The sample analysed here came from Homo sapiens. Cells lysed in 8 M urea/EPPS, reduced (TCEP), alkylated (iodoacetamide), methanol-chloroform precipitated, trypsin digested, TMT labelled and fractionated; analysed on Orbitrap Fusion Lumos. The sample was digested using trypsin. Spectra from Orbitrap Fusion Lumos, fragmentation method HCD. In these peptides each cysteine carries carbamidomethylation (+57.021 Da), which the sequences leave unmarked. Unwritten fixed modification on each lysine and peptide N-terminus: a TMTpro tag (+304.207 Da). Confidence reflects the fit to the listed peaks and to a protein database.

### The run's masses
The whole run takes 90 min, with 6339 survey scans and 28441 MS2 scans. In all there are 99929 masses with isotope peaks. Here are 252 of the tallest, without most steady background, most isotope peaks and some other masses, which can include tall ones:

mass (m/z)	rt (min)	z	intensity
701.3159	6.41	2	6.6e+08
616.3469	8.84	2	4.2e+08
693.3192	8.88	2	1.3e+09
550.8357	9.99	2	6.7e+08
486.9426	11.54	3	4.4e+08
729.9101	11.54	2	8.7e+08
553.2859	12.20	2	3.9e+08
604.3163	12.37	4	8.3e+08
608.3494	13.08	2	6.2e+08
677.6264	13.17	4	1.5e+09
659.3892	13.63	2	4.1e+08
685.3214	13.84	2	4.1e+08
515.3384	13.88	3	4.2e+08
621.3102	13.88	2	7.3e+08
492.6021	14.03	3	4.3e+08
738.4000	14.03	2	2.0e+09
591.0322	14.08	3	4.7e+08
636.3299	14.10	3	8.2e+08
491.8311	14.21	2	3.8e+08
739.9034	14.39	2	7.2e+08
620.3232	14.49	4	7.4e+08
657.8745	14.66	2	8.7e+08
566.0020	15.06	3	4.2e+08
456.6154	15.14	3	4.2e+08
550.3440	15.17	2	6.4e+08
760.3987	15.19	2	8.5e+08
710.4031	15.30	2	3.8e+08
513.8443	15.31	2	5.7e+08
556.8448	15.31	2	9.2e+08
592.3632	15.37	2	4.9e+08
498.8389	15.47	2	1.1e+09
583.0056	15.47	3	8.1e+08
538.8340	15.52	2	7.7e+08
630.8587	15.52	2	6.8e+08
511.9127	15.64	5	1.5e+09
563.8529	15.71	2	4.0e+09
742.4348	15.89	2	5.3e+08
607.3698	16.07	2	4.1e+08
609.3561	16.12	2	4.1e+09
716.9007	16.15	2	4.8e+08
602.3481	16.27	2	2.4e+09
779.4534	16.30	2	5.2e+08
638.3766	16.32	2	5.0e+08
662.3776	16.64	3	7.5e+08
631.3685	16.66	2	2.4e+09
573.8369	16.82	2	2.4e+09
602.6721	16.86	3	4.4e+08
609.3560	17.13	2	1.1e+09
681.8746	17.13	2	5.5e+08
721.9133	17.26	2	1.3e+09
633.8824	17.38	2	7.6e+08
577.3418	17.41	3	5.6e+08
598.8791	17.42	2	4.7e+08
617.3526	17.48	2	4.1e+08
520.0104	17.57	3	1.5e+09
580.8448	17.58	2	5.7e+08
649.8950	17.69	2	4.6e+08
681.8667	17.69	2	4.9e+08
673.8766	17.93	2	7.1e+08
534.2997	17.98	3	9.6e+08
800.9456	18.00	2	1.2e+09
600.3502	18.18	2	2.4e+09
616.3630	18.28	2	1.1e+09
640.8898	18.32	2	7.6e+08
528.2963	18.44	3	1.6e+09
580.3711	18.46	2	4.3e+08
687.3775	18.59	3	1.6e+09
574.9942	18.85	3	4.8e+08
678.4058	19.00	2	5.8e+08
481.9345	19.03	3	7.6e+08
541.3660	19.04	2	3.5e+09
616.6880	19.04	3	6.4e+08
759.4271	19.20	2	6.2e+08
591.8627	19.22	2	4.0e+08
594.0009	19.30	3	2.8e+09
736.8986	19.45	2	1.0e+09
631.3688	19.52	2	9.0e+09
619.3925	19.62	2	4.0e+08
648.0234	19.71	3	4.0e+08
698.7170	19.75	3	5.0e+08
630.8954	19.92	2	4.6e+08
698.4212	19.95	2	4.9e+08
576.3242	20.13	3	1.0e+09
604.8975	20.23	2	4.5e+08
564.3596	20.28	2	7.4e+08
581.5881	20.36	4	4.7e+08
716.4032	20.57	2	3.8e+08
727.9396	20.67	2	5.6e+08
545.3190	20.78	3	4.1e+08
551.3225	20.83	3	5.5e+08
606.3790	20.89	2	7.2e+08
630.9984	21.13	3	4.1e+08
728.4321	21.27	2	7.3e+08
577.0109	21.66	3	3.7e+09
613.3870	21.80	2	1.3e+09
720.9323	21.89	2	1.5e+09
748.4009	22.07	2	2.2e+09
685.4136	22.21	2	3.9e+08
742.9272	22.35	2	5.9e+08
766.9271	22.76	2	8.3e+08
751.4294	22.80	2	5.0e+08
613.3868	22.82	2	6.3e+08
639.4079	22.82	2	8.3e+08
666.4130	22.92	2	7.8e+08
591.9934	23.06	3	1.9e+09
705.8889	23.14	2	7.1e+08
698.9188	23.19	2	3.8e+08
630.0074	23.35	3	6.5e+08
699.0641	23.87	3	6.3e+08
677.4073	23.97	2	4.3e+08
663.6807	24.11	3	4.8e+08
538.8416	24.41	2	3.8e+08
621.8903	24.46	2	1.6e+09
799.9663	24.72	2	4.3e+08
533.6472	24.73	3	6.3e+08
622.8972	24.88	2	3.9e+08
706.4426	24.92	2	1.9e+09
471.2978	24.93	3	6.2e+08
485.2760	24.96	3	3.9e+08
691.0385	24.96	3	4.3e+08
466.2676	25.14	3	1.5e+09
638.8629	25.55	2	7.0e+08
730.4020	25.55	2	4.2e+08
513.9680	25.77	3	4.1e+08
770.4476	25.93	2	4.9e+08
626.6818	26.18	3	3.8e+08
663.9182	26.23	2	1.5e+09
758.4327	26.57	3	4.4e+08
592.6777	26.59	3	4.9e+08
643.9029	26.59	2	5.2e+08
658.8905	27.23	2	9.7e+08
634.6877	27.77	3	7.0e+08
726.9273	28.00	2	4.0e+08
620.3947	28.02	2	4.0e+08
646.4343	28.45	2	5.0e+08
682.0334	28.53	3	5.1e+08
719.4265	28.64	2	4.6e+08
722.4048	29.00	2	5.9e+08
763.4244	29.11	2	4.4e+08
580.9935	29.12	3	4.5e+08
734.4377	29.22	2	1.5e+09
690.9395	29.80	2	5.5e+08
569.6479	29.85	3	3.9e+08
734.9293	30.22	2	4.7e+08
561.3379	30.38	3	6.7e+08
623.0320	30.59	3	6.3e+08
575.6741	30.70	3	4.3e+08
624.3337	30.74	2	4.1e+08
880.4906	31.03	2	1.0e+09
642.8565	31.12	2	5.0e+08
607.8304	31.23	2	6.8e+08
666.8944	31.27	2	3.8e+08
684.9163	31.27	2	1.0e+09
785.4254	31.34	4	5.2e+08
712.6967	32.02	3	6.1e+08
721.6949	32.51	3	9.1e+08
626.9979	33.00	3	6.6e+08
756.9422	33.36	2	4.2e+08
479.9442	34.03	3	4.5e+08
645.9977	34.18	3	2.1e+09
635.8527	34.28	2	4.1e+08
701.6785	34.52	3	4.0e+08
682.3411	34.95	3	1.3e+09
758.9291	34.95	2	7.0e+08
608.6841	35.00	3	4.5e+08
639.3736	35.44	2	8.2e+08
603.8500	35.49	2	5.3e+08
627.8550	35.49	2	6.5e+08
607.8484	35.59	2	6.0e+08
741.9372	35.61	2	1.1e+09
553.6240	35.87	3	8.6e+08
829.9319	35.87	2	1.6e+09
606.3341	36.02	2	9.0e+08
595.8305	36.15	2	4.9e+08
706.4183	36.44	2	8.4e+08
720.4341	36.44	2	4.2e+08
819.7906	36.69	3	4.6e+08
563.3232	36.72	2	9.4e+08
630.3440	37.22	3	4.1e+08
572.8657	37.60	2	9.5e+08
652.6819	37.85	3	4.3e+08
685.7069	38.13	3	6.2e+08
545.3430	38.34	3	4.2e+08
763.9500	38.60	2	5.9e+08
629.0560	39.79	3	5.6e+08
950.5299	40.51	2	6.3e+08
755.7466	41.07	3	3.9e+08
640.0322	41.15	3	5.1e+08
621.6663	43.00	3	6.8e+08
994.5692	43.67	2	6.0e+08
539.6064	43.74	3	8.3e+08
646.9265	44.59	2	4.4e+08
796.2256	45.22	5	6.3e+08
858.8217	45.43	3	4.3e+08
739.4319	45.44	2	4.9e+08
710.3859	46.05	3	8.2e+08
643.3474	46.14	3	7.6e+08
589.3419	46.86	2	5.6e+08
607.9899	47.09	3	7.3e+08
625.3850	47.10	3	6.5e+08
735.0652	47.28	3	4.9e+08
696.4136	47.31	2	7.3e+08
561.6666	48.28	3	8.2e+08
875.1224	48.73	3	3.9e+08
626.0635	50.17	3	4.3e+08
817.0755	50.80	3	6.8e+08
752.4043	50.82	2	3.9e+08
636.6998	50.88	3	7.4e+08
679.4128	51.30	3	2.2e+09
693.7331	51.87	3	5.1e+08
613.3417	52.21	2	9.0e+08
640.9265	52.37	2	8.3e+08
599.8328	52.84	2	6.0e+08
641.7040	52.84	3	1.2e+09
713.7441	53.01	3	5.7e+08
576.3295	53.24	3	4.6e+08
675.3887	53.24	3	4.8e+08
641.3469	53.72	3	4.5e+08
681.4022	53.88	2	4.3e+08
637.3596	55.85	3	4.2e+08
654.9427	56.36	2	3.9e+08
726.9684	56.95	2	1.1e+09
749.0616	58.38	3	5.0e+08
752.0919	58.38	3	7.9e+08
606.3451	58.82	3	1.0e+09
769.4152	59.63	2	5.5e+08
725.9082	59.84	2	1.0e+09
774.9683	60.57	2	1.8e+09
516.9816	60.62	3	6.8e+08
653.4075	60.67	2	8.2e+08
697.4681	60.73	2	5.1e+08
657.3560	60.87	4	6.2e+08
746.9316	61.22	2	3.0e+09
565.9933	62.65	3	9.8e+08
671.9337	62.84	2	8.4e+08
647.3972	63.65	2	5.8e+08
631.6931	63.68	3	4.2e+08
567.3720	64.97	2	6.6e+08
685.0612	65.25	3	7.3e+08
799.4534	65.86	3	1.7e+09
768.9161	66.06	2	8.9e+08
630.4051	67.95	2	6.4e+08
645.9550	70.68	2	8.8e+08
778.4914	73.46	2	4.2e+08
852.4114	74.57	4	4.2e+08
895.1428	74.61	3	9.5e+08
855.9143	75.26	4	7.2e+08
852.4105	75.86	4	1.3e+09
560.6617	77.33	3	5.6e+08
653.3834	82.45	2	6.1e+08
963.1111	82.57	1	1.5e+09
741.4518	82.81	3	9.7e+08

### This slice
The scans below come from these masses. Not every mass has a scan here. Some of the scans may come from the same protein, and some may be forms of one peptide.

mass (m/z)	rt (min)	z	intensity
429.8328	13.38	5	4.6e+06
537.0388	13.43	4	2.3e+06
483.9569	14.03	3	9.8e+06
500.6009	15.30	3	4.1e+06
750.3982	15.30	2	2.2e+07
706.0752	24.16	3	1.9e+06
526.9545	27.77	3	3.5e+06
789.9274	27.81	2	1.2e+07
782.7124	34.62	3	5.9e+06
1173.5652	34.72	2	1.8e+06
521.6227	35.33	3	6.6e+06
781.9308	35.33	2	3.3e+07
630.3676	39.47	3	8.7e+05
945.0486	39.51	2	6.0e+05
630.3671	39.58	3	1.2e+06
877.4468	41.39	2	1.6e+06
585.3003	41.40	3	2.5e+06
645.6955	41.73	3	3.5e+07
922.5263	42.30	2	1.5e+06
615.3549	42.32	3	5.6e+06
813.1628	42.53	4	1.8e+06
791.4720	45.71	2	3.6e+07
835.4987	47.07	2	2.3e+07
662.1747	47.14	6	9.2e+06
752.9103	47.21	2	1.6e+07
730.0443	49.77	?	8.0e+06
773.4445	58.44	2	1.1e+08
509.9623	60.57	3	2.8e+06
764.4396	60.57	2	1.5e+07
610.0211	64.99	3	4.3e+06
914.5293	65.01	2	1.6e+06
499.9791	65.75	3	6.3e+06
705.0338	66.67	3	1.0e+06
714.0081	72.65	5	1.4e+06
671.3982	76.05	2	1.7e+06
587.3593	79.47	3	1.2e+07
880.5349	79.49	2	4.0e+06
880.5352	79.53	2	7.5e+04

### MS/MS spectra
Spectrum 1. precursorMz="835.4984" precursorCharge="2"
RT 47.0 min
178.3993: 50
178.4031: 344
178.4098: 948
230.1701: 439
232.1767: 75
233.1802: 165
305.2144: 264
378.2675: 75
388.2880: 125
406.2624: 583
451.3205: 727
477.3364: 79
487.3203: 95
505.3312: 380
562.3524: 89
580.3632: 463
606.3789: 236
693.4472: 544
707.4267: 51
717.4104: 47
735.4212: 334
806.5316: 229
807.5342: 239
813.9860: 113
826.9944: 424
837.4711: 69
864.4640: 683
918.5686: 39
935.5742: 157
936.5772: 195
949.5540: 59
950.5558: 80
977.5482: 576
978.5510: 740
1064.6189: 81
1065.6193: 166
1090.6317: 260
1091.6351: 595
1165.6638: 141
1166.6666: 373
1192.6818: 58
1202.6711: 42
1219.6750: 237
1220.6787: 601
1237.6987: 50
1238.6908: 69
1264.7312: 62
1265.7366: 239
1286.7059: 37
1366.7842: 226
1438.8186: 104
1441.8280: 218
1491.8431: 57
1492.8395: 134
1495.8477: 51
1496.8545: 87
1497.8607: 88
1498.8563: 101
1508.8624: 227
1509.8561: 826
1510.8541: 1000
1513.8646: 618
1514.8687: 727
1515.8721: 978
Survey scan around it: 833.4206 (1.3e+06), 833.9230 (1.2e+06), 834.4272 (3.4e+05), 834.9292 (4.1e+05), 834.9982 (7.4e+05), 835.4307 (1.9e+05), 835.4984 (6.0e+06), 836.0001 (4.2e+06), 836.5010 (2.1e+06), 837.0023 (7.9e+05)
Match: no reliable match

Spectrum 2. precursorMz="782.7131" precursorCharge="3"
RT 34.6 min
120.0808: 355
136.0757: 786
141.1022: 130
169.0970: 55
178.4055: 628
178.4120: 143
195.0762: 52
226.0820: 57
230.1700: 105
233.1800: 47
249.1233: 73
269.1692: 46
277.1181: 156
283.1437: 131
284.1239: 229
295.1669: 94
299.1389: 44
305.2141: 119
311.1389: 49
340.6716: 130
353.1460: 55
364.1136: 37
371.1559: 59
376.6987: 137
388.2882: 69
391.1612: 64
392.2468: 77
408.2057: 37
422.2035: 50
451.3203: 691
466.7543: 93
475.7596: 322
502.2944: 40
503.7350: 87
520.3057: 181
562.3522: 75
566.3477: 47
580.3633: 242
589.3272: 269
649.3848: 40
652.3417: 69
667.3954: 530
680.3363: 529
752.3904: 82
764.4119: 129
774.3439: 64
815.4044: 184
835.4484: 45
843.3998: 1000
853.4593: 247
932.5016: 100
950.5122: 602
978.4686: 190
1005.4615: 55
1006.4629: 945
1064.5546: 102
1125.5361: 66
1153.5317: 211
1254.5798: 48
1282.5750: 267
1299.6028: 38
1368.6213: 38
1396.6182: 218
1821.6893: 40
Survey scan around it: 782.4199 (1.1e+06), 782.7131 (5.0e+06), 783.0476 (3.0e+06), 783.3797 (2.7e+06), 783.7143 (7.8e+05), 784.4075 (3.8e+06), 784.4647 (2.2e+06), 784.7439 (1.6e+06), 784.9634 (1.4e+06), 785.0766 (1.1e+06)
Match: SQCYYFENPADSEK
Reliability: firm, 99%
Next best: none in contention
Assignments:
y1: 451.3203
y2: 580.3633
y3: 667.3954
y5: 853.4593
y6: 950.5122
y6++: 475.7596
y7: 1064.5546
b1: 392.2468
b2: 520.3057
b3: 680.3363
b4: 843.3998
b5: 1006.4629
b6: 1153.5317
b7: 1282.5750
b8: 1396.6182
y2-H2O: 562.3522
y3-H2O: 649.3848
y4-H2O: 764.4119
y5-H2O: 835.4484
y6-H2O: 932.5016
y6-H2O++: 466.7543
b2-H2O: 502.2944
a3: 652.3417
a4: 815.4044
a5: 978.4686
a6: 1125.5361
a7: 1254.5798
a8: 1368.6213
int. PA-CO: 141.1022
int. PA: 169.0970
int. FE-CO: 249.1233
int. FE: 277.1181
int. YF-CO: 283.1437
int. PAD: 284.1239
int. YF: 311.1389
int. PADS: 371.1559
int. FEN: 391.1612
imm(F): 120.0808
imm(Y): 136.0757
whole tag: 305.2141

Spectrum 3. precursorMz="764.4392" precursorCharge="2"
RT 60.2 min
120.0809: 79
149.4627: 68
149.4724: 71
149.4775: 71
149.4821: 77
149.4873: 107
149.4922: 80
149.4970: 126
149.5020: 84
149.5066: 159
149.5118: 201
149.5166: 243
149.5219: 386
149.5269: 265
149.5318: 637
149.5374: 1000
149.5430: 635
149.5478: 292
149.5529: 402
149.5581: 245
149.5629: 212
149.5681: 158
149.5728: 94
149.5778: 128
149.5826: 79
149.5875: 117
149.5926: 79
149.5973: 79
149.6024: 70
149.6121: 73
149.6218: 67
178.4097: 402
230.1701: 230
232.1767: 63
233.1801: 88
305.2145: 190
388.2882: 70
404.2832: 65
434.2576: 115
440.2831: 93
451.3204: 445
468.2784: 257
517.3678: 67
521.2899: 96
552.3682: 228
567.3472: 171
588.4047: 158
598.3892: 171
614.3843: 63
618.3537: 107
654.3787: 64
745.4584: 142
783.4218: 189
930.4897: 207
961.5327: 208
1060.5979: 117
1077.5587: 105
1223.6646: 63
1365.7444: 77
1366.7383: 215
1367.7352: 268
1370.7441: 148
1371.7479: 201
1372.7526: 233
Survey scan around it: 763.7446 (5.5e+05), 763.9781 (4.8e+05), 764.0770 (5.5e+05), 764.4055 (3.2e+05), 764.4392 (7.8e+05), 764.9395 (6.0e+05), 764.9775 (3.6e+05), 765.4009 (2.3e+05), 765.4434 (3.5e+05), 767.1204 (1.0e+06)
Match: YVSEFFK
Reliability: firm, 99%
Next best: none in contention
Assignments:
y1: 451.3204
y2: 598.3892
y3: 745.4584
y5: 961.5327
y6: 1060.5979
b1: 468.2784
b2: 567.3472
b3: 654.3787
b4: 783.4218
b5: 930.4897
b6: 1077.5587
a1: 440.2831
imm(F): 120.0809
whole tag: 305.2145

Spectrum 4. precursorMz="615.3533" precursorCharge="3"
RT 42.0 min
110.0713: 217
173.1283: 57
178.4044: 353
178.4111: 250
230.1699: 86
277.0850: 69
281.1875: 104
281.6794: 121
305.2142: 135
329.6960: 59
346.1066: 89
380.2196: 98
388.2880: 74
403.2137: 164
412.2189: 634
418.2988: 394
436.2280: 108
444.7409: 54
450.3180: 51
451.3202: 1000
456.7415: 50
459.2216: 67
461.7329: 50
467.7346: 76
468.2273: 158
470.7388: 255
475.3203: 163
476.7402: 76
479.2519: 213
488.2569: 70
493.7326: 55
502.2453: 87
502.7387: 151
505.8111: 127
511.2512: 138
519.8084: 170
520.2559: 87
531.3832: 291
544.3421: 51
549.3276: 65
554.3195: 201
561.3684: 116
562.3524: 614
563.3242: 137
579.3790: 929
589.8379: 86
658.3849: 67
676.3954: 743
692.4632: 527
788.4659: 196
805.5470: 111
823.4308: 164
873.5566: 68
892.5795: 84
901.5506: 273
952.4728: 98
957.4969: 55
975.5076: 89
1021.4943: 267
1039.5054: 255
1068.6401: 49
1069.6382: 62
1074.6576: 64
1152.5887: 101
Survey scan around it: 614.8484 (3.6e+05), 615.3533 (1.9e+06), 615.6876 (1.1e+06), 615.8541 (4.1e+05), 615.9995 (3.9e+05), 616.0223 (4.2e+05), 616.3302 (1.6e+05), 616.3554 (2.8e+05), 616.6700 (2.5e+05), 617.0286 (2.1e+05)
Match: IGSNM(+15.99)ESLLQK
Reliability: firm, 99%
Next best: none in contention
Assignments:
y1: 451.3202
y2: 579.3790
y3: 692.4632
y4: 805.5470
y5: 892.5795
b1: 418.2988
b2: 475.3203
b3: 562.3524
b4: 676.3954
b5: 823.4308
b6: 952.4728
b7: 1039.5054
b8: 1152.5887
y2-H2O: 561.3684
y2-NH3++: 281.6794
b3-H2O: 544.3421
b4-H2O: 658.3849
b7-CH4SO: 975.5076
b7-H2O: 1021.4943
int. M(+15.99)E: 277.0850
whole tag: 305.2142

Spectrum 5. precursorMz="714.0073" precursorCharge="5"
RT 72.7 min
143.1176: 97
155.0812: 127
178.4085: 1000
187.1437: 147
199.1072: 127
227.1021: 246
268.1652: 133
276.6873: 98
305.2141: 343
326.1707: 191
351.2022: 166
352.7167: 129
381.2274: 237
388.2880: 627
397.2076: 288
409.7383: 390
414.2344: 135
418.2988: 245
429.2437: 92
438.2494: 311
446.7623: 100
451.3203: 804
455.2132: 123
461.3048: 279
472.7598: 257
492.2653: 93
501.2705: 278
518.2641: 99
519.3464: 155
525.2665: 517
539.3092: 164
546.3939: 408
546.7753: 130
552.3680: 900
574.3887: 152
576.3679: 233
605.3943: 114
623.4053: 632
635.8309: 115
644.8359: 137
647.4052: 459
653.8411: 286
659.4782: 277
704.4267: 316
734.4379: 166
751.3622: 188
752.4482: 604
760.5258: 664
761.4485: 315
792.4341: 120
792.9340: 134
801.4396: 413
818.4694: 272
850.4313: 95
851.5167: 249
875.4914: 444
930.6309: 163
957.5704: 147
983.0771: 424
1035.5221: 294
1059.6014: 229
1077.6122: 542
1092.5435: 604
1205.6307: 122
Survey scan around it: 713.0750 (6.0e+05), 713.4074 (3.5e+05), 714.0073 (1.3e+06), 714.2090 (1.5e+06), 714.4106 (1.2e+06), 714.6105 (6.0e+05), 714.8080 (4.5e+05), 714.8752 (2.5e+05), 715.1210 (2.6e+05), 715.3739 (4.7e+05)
Match: LTGAGGGGCGITLLKPGLEQPEVEATK
Reliability: firm, 99%
Next best: none in contention
Assignments:
y1: 451.3203
y2: 552.3680
y2++: 276.6873
y3: 623.4053
y4: 752.4482
y5: 851.5167
y7: 1077.6122
y7++: 539.3092
y12++: 801.4396
b1: 418.2988
b2: 519.3464
b3: 576.3679
b4: 647.4052
b5: 704.4267
b6: 761.4485
b7: 818.4694
b8: 875.4914
b9: 1035.5221
b10: 1092.5435
b11: 1205.6307
b15++: 983.0771
y3-H2O: 605.3943
y4-H2O: 734.4379
y7-H2O: 1059.6014
y12-H2O++: 792.4341
y12-NH3++: 792.9340
int. PG: 155.0812
int. PE-CO: 199.1072
int. PE: 227.1021
int. PGL: 268.1652
int. PEV: 326.1707
int. PGLE: 397.2076
int. PEVE: 455.2132
int. PGLEQ: 525.2665
int. LK: 546.3939
int. LLK: 659.4782
int. TLLK: 760.5258
whole tag: 305.2141

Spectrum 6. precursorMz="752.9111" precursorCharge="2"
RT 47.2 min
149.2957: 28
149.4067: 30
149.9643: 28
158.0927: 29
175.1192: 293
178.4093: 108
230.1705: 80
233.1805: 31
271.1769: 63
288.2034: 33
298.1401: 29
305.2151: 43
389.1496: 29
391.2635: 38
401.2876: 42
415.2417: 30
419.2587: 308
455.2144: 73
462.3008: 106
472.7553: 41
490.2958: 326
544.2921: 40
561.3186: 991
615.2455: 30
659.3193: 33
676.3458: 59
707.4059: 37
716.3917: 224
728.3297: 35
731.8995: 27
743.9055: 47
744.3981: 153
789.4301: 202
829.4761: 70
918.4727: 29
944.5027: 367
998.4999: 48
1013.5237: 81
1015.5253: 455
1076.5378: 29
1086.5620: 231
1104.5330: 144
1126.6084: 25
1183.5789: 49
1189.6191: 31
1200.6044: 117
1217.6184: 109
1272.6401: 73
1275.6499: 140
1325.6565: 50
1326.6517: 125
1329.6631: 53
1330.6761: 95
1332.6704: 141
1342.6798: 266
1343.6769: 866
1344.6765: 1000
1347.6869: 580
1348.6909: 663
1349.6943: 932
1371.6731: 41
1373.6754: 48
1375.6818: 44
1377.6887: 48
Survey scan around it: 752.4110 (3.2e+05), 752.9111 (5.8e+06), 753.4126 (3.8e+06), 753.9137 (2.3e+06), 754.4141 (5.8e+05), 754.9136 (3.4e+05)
Match: NAPELDCLIR
Reliability: firm, 99%
Next best: none in contention
Assignments:
y1: 175.1192
y2: 288.2034
y3: 401.2876
y4: 561.3186
y5: 676.3458
y6: 789.4301
y7: 918.4727
y8: 1015.5253
y9: 1086.5620
b1: 419.2587
b2: 490.2958
b4: 716.3917
b5: 829.4761
b6: 944.5027
b7: 1104.5330
b8: 1217.6184
y1-NH3: 158.0927
y2-NH3: 271.1769
y4-NH3: 544.2921
y5-NH3: 659.3193
y8-NH3: 998.4999
a1: 391.2635
a2: 462.3008
a7: 1076.5378
a8: 1189.6191
prec-H2O++: 743.9055
prec-NH3++: 744.3981
int. APE: 298.1401
int. LDC: 389.1496
int. PELD: 455.2144
int. PELDC: 615.2455
int. PELDCL: 728.3297
whole tag: 305.2151

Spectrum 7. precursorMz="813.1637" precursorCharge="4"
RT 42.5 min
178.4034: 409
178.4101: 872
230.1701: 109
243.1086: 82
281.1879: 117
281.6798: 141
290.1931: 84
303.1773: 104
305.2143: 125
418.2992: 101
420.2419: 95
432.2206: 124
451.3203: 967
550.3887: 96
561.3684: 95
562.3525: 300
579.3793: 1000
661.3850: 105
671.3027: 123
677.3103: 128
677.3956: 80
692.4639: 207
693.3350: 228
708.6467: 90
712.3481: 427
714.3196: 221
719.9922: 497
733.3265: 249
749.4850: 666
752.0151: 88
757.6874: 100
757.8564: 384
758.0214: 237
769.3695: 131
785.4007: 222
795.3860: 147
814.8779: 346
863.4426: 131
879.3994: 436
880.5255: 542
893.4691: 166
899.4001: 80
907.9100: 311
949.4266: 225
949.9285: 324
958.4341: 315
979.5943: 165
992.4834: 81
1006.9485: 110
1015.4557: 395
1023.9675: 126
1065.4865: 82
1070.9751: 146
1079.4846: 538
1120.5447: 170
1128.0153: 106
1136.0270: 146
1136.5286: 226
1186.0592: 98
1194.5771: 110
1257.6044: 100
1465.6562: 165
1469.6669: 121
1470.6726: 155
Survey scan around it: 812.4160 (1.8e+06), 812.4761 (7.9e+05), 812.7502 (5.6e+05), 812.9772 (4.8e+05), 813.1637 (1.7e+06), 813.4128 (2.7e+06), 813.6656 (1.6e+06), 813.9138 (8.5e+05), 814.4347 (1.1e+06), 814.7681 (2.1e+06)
Match: LNESDEQHQENEGTNQLVMGIQK
Reliability: firm, 99%
Next best: none in contention
Assignments:
y1: 451.3203
y2: 579.3793
y2++: 290.1931
y3: 692.4639
y4: 749.4850
y5: 880.5255
y6: 979.5943
b1: 418.2992
b3: 661.3850
b5: 863.4426
b6: 992.4834
b7: 1120.5447
b8: 1257.6044
b9++: 693.3350
b10++: 757.8564
b11++: 814.8779
b12++: 879.3994
b13++: 907.9100
b14++: 958.4341
b15++: 1015.4557
b16++: 1079.4846
b17++: 1136.0270
y2-H2O: 561.3684
y2-NH3: 562.3525
y2-NH3++: 281.6798
b13-NH3++: 899.4001
b14-H2O++: 949.4266
b14-NH3++: 949.9285
b15-NH3++: 1006.9485
b16-NH3++: 1070.9751
int. NQ: 243.1086
whole tag: 305.2143
b17++ iso1: 1136.5286

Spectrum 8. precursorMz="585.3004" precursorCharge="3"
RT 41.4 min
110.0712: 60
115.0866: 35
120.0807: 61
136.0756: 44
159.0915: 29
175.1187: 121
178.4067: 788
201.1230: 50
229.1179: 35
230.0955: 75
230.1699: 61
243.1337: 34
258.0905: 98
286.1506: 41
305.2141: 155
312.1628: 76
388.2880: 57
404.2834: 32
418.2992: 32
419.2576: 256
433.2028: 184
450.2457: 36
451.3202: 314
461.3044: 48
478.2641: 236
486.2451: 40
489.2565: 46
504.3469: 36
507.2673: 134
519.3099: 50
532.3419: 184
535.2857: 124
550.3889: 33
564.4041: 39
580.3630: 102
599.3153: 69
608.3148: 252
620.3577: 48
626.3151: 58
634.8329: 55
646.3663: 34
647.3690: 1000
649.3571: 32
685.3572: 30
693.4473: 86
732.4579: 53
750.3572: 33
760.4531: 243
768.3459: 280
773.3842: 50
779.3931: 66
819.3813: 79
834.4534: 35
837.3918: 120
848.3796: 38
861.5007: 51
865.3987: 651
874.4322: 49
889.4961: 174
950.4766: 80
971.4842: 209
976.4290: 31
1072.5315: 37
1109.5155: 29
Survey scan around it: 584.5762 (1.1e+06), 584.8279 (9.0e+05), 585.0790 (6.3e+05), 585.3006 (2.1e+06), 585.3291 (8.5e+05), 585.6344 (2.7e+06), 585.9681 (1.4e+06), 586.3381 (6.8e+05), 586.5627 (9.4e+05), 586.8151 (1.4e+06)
Match: NLDLEPCTGFQR
Reliability: firm, 99%
Next best: none in contention
Assignments:
y1: 175.1187
y3: 450.2457
y4: 507.2673
y5: 608.3148
y6: 768.3459
y7: 865.3987
y7++: 433.2028
b1: 419.2576
b2: 532.3419
b3: 647.3690
b4: 760.4531
b5: 889.4961
y2-NH3: 286.1506
y4-H2O: 489.2565
y7-NH3: 848.3796
y8-H2O: 976.4290
a2: 504.3469
a4: 732.4579
a5: 861.5007
int. LD-CO: 201.1230
int. LD: 229.1179
int. PC-CO: 230.0955
int. LE: 243.1337
int. PC: 258.0905
imm(F): 120.0807
whole tag: 305.2141

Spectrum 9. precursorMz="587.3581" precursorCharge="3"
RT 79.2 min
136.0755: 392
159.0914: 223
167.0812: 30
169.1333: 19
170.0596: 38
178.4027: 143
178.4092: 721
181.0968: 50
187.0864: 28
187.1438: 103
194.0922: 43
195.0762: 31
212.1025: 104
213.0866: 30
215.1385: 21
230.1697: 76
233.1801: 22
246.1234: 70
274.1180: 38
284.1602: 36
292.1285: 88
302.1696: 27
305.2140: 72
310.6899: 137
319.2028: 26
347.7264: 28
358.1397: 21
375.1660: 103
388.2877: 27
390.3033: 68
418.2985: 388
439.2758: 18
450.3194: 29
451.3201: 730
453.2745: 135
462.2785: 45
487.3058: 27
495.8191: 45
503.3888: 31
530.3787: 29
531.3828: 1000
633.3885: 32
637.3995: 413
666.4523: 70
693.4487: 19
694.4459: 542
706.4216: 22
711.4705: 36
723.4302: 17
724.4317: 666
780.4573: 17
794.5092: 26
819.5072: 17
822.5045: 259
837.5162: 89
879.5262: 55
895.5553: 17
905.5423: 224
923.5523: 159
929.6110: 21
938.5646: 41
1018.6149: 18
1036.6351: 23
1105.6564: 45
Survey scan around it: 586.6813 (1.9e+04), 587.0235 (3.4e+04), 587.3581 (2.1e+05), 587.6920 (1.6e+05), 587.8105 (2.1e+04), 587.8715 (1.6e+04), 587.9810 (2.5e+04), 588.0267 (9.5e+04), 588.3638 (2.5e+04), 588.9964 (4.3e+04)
Match: LIYQTLSWK
Reliability: firm, 99%
Next best: none in contention
Assignments:
y1: 451.3201
y2: 637.3995
y2++: 319.2028
y3: 724.4317
y4: 837.5162
y5: 938.5646
b1: 418.2985
b2: 531.3828
b3: 694.4459
b4: 822.5045
b5: 923.5523
b6: 1036.6351
y2-NH3++: 310.6899
y3-H2O: 706.4216
y4-H2O: 819.5072
b5-H2O: 905.5423
b7-H2O: 1105.6564
a1: 390.3033
a2: 503.3888
a3: 666.4523
a4: 794.5092
a5: 895.5553
int. TL-CO: 187.1438
int. TL: 215.1385
int. SW-CO: 246.1234
int. SW: 274.1180
int. TLS-H2O: 284.1602
int. YQ: 292.1285
int. TLS: 302.1696
imm(Y): 136.0755
imm(W): 159.0914
whole tag: 305.2140

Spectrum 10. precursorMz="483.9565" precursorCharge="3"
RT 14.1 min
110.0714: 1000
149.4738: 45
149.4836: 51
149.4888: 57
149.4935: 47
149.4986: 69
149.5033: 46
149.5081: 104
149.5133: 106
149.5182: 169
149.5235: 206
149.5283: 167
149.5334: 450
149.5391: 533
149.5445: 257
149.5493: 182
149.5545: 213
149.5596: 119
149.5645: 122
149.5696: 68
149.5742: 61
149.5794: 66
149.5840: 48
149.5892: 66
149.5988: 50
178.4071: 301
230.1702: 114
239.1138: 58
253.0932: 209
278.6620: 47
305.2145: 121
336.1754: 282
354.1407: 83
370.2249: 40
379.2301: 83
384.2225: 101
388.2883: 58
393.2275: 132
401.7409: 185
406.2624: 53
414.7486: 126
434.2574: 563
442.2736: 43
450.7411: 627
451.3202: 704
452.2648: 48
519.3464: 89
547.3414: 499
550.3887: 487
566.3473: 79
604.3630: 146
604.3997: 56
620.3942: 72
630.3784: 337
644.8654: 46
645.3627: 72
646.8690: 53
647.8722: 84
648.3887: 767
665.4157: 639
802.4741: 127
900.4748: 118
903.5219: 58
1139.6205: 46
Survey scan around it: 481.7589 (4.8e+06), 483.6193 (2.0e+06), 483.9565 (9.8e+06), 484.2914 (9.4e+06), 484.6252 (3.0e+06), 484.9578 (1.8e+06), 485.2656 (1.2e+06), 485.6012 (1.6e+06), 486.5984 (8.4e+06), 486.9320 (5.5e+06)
Match: EITHDVK
Reliability: firm, 99%
Next best: none in contention
Assignments:
y1: 451.3202
y2: 550.3887
y3: 665.4157
y4: 802.4741
y4++: 401.7409
y5: 903.5219
y5++: 452.2648
b1: 434.2574
b2: 547.3414
b3: 648.3887
b4++: 393.2275
b5: 900.4748
b5++: 450.7411
b3-H2O: 630.3784
b4-H2O++: 384.2225
a1: 406.2624
a2: 519.3464
a3: 620.3942
int. TH: 239.1138
int. HD: 253.0932
int. THD: 354.1407
imm(H): 110.0714
whole tag: 305.2145

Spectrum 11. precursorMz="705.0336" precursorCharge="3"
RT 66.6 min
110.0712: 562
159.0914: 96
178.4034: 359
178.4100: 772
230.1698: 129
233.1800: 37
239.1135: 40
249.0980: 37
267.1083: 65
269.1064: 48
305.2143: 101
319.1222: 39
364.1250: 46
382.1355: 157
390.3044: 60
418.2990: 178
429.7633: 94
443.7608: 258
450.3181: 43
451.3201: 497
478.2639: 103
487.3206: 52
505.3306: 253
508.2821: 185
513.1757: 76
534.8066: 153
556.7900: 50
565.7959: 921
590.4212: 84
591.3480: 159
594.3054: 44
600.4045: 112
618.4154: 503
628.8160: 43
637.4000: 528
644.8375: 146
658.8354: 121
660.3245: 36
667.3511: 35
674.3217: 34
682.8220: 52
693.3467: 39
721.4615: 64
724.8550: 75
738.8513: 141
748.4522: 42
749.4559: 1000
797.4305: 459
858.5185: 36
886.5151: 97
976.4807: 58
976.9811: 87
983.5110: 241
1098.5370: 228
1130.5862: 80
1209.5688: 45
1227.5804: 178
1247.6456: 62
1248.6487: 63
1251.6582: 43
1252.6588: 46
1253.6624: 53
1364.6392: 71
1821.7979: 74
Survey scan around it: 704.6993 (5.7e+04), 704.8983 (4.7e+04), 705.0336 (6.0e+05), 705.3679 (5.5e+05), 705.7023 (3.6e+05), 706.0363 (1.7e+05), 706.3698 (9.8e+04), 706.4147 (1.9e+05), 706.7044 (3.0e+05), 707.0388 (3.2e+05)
Match: ISIMHEDWCWK
Reliability: firm, 99%
Next best: none in contention
Assignments:
y1: 451.3201
y2: 637.4000
y3: 797.4305
y4: 983.5110
y5: 1098.5370
y6: 1227.5804
y7: 1364.6392
y7++: 682.8220
b1: 418.2990
b2: 505.3306
b3: 618.4154
b4: 749.4559
b5: 886.5151
b5++: 443.7608
b6++: 508.2821
b7: 1130.5862
b7++: 565.7959
b8++: 658.8354
b9++: 738.8513
y6-H2O: 1209.5688
b2-H2O: 487.3206
b3-H2O: 600.4045
b7-H2O++: 556.7900
a1: 390.3044
a3: 590.4212
a4: 721.4615
a5: 858.5185
int. HE-CO: 239.1135
int. HE-H2O: 249.0980
int. HE: 267.1083
int. MH: 269.1064
int. HED-H2O: 364.1250
int. HED: 382.1355
int. MHED: 513.1757
imm(H): 110.0712
imm(W): 159.0914
whole tag: 305.2143

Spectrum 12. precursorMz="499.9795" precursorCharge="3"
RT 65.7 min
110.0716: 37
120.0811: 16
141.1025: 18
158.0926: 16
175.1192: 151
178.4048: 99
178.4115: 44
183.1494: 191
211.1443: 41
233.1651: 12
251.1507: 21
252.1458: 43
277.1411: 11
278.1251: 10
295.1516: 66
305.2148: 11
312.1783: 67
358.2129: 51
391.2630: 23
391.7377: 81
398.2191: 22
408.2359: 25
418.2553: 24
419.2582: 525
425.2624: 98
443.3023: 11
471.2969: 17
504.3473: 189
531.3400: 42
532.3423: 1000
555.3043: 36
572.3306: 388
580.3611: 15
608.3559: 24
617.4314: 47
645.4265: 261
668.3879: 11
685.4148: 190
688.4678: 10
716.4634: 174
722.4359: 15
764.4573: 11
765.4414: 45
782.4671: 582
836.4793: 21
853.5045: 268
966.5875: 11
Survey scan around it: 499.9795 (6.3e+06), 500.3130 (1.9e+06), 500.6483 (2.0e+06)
Match: NLIAPIFLHR
Reliability: firm, 99%
Next best: none in contention
Assignments:
y1: 175.1192
y2: 312.1783
y3: 425.2624
y4: 572.3306
y5: 685.4148
y6: 782.4671
y6++: 391.7377
y7: 853.5045
y8: 966.5875
b1: 419.2582
b2: 532.3423
b3: 645.4265
b4: 716.4634
y1-NH3: 158.0926
y2-NH3: 295.1516
y3-NH3: 408.2359
y4-NH3: 555.3043
y5-NH3: 668.3879
y6-NH3: 765.4414
y7-NH3: 836.4793
a1: 391.2630
a2: 504.3473
a3: 617.4314
a4: 688.4678
int. PI-CO: 183.1494
int. PI: 211.1443
int. LH: 251.1507
int. PIF: 358.2129
int. FLH: 398.2191
int. PIFL: 471.2969
int. PIFLH: 608.3559
imm(H): 110.0716
imm(F): 120.0811
whole tag: 305.2148

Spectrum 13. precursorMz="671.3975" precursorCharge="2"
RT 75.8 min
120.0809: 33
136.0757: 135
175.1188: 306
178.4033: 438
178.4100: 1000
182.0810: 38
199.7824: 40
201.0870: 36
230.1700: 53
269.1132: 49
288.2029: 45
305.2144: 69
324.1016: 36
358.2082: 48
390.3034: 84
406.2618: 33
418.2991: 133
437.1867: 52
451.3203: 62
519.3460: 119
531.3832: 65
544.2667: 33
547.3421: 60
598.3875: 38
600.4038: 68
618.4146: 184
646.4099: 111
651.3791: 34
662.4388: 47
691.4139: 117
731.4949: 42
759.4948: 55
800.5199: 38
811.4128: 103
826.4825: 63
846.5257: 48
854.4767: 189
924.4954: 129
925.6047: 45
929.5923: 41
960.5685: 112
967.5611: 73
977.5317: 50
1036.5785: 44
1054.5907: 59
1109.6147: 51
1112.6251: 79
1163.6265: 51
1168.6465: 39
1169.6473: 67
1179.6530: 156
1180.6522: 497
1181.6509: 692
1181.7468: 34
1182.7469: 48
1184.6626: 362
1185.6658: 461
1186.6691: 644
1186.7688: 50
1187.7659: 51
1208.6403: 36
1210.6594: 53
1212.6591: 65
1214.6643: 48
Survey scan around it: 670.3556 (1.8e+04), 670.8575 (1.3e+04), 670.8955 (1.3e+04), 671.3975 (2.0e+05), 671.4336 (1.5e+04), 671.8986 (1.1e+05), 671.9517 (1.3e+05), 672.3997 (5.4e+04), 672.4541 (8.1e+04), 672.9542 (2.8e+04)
Match: LLCYISLR
Reliability: firm, 99%
Next best: none in contention
Assignments:
y1: 175.1188
y2: 288.2029
y5: 651.3791
y6: 811.4128
y7: 924.4954
b1: 418.2991
b2: 531.3832
b3: 691.4139
b4: 854.4767
b5: 967.5611
b6: 1054.5907
y3-NH3: 358.2082
b6-H2O: 1036.5785
a1: 390.3034
a4: 826.4825
imm(Y): 136.0757
whole tag: 305.2144

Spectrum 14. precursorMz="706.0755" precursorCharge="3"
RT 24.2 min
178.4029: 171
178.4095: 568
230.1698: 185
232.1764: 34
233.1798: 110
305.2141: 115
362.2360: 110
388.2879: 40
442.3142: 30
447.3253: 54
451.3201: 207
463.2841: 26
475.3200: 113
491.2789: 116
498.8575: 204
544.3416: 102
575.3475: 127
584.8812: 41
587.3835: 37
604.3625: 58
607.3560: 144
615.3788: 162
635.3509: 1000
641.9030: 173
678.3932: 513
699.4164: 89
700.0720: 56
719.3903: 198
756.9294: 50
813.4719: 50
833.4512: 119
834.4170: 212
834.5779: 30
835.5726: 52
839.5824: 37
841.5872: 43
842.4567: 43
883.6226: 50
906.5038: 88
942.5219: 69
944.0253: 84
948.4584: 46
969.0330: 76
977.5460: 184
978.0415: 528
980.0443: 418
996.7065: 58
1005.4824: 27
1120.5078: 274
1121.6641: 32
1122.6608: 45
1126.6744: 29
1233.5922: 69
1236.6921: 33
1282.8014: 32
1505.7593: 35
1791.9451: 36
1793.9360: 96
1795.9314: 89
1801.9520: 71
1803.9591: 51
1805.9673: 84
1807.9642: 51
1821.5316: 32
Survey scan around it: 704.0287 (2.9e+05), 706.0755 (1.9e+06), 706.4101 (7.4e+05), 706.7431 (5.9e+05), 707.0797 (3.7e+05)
Match: GELDDNGDLKK
Reliability: firm, 99%
Next best: none in contention
Assignments:
y1: 451.3201
y2: 883.6226
y2++: 442.3142
y3: 996.7065
y3++: 498.8575
y5++: 584.8812
y6: 1282.8014
y6++: 641.9030
y7++: 699.4164
y8++: 756.9294
y9++: 813.4719
b1: 362.2360
b2: 491.2789
b3: 604.3625
b4: 719.3903
b5: 834.4170
b6: 948.4584
b7: 1005.4824
b8: 1120.5078
b9: 1233.5922
b10++: 833.4512
a2: 463.2841
prec-H2O+++: 700.0720
whole tag: 305.2141

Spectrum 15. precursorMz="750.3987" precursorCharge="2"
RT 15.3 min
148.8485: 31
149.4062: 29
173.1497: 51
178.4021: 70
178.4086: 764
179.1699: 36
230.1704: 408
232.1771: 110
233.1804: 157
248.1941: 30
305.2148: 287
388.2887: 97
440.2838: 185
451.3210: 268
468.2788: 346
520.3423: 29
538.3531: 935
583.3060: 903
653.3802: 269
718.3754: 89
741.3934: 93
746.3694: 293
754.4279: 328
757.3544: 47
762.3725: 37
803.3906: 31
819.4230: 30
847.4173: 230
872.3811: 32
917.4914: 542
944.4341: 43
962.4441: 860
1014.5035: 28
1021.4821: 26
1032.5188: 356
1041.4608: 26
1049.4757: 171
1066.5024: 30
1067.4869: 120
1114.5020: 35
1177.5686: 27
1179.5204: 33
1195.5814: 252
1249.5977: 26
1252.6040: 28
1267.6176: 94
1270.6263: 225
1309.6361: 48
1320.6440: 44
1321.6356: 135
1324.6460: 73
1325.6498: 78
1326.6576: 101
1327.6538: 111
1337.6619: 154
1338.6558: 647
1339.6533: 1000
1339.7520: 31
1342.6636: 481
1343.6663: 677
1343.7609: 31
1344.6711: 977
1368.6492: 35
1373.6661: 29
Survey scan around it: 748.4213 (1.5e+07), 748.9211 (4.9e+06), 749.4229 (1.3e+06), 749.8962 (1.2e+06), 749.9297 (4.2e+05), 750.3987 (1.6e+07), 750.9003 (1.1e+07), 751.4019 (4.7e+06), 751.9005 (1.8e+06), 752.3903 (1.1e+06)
Match: YDYTDSK
Reliability: firm, 99%
Next best: none in contention
Assignments:
y1: 451.3210
y2: 538.3531
y3: 653.3802
y4: 754.4279
y5: 917.4914
y6: 1032.5188
b1: 468.2788
b2: 583.3060
b3: 746.3694
b4: 847.4173
b5: 962.4441
b6: 1049.4757
y2-H2O: 520.3423
y6-H2O: 1014.5035
b5-H2O: 944.4341
a1: 440.2838
a3: 718.3754
a4: 819.4230
a6: 1021.4821
prec-H2O++: 741.3934
whole tag: 305.2148

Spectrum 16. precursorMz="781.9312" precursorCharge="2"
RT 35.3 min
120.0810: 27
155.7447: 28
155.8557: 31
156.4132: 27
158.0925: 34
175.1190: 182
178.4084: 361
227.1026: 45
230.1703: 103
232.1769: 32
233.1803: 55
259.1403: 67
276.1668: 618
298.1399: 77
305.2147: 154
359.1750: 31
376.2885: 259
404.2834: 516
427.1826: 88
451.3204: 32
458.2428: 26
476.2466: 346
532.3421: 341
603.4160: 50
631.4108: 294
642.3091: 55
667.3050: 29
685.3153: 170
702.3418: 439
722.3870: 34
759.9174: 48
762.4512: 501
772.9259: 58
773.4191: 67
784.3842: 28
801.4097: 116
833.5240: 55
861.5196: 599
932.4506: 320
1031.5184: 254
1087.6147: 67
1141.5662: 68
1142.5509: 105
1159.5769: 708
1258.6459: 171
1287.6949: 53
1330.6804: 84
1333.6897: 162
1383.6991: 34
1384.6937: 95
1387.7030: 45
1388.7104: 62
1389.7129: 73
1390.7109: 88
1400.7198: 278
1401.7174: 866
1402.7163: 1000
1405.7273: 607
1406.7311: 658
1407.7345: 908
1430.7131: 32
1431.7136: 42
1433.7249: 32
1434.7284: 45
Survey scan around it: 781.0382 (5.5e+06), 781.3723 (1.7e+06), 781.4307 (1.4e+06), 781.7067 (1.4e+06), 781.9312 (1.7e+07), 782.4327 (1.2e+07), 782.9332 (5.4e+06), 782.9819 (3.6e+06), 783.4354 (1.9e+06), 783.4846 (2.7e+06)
Match: VQVMVPEAETR
Reliability: firm, 99%
Next best: none in contention
Assignments:
y1: 175.1190
y2: 276.1668
y4: 476.2466
y6: 702.3418
y7: 801.4097
y8: 932.4506
y9: 1031.5184
y10: 1159.5769
b1: 404.2834
b2: 532.3421
b3: 631.4108
b4: 762.4512
b5: 861.5196
b7: 1087.6147
b9: 1287.6949
y1-NH3: 158.0925
y2-NH3: 259.1403
y6-NH3: 685.3153
y7-NH3: 784.3842
y10-H2O: 1141.5662
y10-NH3: 1142.5509
a1: 376.2885
a3: 603.4160
a5: 833.5240
prec-H2O++: 772.9259
prec-NH3++: 773.4191
int. PE: 227.1026
int. PEA: 298.1399
int. QVM: 359.1750
int. PEAE: 427.1826
int. QVMV: 458.2428
whole tag: 305.2147

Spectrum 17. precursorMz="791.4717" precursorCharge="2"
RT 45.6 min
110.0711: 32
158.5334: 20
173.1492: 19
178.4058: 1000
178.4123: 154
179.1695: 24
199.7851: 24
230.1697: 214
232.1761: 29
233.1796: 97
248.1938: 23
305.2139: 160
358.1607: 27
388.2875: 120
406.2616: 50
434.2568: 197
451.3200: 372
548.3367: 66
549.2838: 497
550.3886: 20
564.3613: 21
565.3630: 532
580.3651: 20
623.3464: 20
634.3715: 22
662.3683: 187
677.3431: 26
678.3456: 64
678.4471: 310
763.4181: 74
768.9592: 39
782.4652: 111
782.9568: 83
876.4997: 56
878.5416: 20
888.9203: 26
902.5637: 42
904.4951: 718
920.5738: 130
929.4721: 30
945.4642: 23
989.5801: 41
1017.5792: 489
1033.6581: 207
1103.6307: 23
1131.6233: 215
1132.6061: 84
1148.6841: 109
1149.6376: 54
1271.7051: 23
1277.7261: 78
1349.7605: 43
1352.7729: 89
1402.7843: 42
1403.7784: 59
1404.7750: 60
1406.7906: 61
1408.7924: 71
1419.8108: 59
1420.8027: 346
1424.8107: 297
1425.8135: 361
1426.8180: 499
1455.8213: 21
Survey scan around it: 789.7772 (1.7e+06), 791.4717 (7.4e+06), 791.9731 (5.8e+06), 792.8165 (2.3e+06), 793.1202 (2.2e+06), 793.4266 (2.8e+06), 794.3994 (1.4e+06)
Match: EDLELINK
Reliability: firm, 98%
Next best: none in contention
Assignments:
y1: 451.3200
y2: 565.3630
y3: 678.4471
y5: 920.5738
y6: 1033.6581
y7: 1148.6841
b1: 434.2568
b2: 549.2838
b3: 662.3683
b5: 904.4951
b6: 1017.5792
b7: 1131.6233
y2-NH3: 548.3367
y5-H2O: 902.5637
a1: 406.2616
a3: 634.3715
a5: 876.4997
a6: 989.5801
a7: 1103.6307
prec-H2O++: 782.4652
prec-NH3++: 782.9568
int. DLE: 358.1607
whole tag: 305.2139

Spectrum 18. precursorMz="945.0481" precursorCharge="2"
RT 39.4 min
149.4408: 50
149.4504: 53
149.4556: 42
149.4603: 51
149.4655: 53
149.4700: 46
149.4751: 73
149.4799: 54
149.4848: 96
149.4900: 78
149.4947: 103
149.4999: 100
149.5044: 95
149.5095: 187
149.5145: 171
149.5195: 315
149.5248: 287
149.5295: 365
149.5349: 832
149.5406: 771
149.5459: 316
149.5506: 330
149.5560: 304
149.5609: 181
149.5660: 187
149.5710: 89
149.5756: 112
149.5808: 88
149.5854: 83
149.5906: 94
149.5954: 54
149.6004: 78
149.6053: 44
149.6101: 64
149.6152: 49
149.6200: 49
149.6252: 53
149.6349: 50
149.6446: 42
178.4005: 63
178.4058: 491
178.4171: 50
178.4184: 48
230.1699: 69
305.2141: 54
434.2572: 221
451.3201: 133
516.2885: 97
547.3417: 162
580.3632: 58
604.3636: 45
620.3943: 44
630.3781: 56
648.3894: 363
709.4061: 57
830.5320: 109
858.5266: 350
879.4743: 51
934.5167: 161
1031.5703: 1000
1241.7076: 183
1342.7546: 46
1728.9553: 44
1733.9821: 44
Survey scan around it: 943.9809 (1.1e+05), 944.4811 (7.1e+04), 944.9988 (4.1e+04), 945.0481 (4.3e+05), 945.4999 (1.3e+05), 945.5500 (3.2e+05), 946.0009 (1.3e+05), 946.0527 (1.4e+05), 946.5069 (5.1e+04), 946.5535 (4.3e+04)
Match: ELTPLPPQEEK
Reliability: firm, 99%
Next best: none in contention
Assignments:
y1: 451.3201
y2: 580.3632
y3: 709.4061
y5: 934.5167
y6: 1031.5703
y6++: 516.2885
y8: 1241.7076
y9: 1342.7546
b1: 434.2572
b2: 547.3417
b3: 648.3894
b5: 858.5266
b3-H2O: 630.3781
a3: 620.3943
a5: 830.5320
whole tag: 305.2141

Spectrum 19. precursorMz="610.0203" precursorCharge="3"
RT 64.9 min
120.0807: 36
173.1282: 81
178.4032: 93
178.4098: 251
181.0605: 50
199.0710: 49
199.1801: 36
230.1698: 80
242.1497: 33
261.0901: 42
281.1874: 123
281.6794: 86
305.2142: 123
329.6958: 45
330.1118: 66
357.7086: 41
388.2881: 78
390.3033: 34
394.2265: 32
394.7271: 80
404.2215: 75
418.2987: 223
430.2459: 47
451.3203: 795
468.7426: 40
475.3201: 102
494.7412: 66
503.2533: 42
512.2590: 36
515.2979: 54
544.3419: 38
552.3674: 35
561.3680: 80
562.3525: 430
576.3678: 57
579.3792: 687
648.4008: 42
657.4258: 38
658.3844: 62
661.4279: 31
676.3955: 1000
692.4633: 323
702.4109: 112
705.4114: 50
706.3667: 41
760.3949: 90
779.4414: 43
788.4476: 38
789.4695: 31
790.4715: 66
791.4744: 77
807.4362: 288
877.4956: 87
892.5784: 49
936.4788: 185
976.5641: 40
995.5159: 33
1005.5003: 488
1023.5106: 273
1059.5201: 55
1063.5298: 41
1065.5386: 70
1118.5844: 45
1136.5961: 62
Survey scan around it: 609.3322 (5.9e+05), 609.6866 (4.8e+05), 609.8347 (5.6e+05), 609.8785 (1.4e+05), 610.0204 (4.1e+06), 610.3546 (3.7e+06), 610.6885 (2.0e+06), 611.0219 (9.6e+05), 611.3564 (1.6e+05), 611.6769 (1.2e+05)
Relative to scan 4, this peptide measures about 16.00 Da lighter. Shared peaks include that scan's b1, b2, b3, b4, y1, y2, y3 and y5. Moved by the same mass: scan 4's b5 to 807.4362, b6 to 936.4788, b7 to 1023.5106, b8 to 1136.5961.
Match: IGSNMESLLQK
Reliability: firm, 99%
Next best: none in contention
Assignments:
y1: 451.3203
y2: 579.3792
y3: 692.4633
y5: 892.5784
b1: 418.2987
b2: 475.3201
b3: 562.3525
b4: 676.3955
b5: 807.4362
b6: 936.4788
b7: 1023.5106
b8: 1136.5961
y2-H2O: 561.3680
y2-NH3++: 281.6794
b3-H2O: 544.3419
b4-H2O: 658.3844
b7-H2O: 1005.5003
b8-H2O: 1118.5844
a1: 390.3033
a4: 648.4008
a5: 779.4414
a7: 995.5159
int. LQ: 242.1497
int. ME: 261.0901
whole tag: 305.2142

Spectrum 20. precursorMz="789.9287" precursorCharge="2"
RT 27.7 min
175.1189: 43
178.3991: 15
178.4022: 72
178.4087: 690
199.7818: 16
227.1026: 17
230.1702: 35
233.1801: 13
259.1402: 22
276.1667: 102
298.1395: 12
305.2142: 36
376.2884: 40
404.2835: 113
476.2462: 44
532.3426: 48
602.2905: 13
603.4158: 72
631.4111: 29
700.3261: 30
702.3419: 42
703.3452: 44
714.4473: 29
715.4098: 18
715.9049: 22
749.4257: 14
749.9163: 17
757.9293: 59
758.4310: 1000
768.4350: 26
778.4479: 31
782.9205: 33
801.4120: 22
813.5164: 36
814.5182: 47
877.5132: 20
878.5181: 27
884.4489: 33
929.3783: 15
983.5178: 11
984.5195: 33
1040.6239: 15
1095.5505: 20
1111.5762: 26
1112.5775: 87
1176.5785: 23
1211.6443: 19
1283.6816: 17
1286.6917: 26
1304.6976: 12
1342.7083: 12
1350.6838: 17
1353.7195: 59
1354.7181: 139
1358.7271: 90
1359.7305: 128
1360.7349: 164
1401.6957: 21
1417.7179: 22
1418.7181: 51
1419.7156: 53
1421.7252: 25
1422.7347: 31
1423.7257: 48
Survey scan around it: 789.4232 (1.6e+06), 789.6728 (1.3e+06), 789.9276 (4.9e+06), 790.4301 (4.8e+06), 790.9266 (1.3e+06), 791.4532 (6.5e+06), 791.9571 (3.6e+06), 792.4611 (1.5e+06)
Compared with scan 16, this peptide measures about 16.00 Da heavier. The peaks in common include scan 16's b1, b2, b3, y1, y2, y4, y6 and y7. Shifted by that mass: that scan's b4 to 778.4479, b5 to 877.5132.
Match: VQVM(+15.99)VPEAETR
Reliability: firm, 99%
Next best: none in contention
Assignments:
y1: 175.1189
y2: 276.1667
y4: 476.2462
y6: 702.3419
y7: 801.4120
b1: 404.2835
b2: 532.3426
b3: 631.4111
b4: 778.4479
b5: 877.5132
y2-NH3: 259.1402
y8-CH4SO: 884.4489
y9-CH4SO: 983.5178
y10-CH4SO: 1111.5762
b4-CH4SO: 714.4473
b5-CH4SO: 813.5164
a1: 376.2884
a3: 603.4158
prec-CH4SO++: 757.9293
whole tag: 305.2142

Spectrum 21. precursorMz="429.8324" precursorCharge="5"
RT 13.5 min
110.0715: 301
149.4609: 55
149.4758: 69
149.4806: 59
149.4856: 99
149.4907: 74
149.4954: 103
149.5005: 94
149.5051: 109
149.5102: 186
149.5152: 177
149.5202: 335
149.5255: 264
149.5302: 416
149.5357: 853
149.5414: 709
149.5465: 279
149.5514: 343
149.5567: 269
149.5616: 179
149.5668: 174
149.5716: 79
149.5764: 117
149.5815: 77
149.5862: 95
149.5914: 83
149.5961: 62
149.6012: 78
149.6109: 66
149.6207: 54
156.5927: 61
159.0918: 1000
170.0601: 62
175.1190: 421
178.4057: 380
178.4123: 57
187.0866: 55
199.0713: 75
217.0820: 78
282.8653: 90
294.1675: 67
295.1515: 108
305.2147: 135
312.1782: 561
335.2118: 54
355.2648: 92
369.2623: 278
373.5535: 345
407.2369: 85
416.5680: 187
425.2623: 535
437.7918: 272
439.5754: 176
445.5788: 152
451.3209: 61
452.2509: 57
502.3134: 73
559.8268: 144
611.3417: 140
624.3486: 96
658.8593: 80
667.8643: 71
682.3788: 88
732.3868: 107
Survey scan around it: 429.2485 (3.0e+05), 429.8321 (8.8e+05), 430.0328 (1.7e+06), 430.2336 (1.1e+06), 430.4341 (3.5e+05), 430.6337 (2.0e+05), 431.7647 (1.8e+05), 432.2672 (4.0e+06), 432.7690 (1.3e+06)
Match: KHEDESEAWLHR
Reliability: firm, 99%
Next best: none in contention
Assignments:
y1: 175.1190
y2: 312.1782
y2++: 156.5927
y3: 425.2623
y4: 611.3417
y5: 682.3788
b1++: 369.2623
b2++: 437.7918
b3++: 502.3134
b3+++: 335.2118
b4++: 559.8268
b4+++: 373.5535
b5++: 624.3486
b5+++: 416.5680
b6++: 667.8643
b6+++: 445.5788
b7++: 732.3868
y2-H2O: 294.1675
y2-NH3: 295.1515
b6-H2O++: 658.8593
int. ES-H2O: 199.0713
int. ES: 217.0820
imm(H): 110.0715
imm(W): 159.0918
whole tag: 305.2147

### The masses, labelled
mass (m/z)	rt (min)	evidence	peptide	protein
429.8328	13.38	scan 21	KHEDESEAWLHR	DPP6
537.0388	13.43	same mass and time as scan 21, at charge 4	KHEDESEAWLHR	DPP6
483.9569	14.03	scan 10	EITHDVK	APLP2
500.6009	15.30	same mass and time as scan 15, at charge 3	YDYTDSK	PARN
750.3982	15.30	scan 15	YDYTDSK	PARN
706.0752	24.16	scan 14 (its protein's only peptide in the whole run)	GELDDNGDLKK	INO80B (rests on one peptide)
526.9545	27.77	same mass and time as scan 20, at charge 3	VQVM(+15.99)VPEAETR	NOMO1 (or a close relative)
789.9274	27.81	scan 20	VQVM(+15.99)VPEAETR	NOMO1 (or a close relative)
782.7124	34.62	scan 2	SQCYYFENPADSEK	PANK2
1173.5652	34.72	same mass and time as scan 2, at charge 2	SQCYYFENPADSEK	PANK2
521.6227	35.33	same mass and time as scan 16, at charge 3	VQVMVPEAETR	NOMO1 (or a close relative)
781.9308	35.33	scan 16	VQVMVPEAETR	NOMO1 (or a close relative)
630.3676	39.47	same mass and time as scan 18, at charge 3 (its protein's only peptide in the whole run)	ELTPLPPQEEK	GIGYF1 (rests on one peptide)
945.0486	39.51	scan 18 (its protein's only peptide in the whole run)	ELTPLPPQEEK	GIGYF1 (rests on one peptide)
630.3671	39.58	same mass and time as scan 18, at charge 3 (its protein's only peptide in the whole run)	ELTPLPPQEEK	GIGYF1 (rests on one peptide)
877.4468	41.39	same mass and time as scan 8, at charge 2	NLDLEPCTGFQR	PARN
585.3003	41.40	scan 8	NLDLEPCTGFQR	PARN
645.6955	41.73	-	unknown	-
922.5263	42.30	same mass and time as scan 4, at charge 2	IGSNM(+15.99)ESLLQK	TASOR
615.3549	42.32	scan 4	IGSNM(+15.99)ESLLQK	TASOR
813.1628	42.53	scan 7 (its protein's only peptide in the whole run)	LNESDEQHQENEGTNQLVMGIQK	TAF7 (rests on one peptide)
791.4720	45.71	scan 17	EDLELINK	MVK
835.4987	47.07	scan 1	unknown	-
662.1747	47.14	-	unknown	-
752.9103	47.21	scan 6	NAPELDCLIR	TASOR
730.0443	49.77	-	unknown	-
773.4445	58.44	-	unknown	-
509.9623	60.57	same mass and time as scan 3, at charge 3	YVSEFFK	TASOR
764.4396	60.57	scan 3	YVSEFFK	TASOR
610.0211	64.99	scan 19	IGSNMESLLQK	TASOR
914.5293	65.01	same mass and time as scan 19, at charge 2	IGSNMESLLQK	TASOR
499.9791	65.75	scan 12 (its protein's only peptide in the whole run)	NLIAPIFLHR	SUZ12 (rests on one peptide)
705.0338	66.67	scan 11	ISIMHEDWCWK	NOMO1 (or a close relative)
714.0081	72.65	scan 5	LTGAGGGGCGITLLKPGLEQPEVEATK	MVK
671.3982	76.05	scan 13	LLCYISLR	TASOR
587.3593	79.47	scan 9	LIYQTLSWK	PARN
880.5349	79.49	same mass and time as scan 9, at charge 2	LIYQTLSWK	PARN
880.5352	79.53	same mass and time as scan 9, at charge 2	LIYQTLSWK	PARN

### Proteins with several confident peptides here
- Scans 3, 4, 6, 13 and 19: 4 peptides of Protein TASOR (TASOR, Q9UK61). These scans cover residues 369-376, 440-450, 557-563 and 1415-1424 of its 1670 residues.
- Scans 5 and 17: 2 peptides of Mevalonate kinase (MVK, Q03426). These scans cover residues 180-187 and 331-357 of its 396 residues.
- Scans 8, 9 and 15: 3 peptides of Poly(A)-specific ribonuclease PARN (PARN, O95453). These scans cover residues 76-82, 199-210 and 212-220 of its 639 residues.
- Scans 11, 16 and 20: 2 peptides of BOS complex subunit NOMO1 (NOMO1, Q15155). These scans cover residues 464-474 and 557-567 of its 1222 residues. Each could also come from a close relative.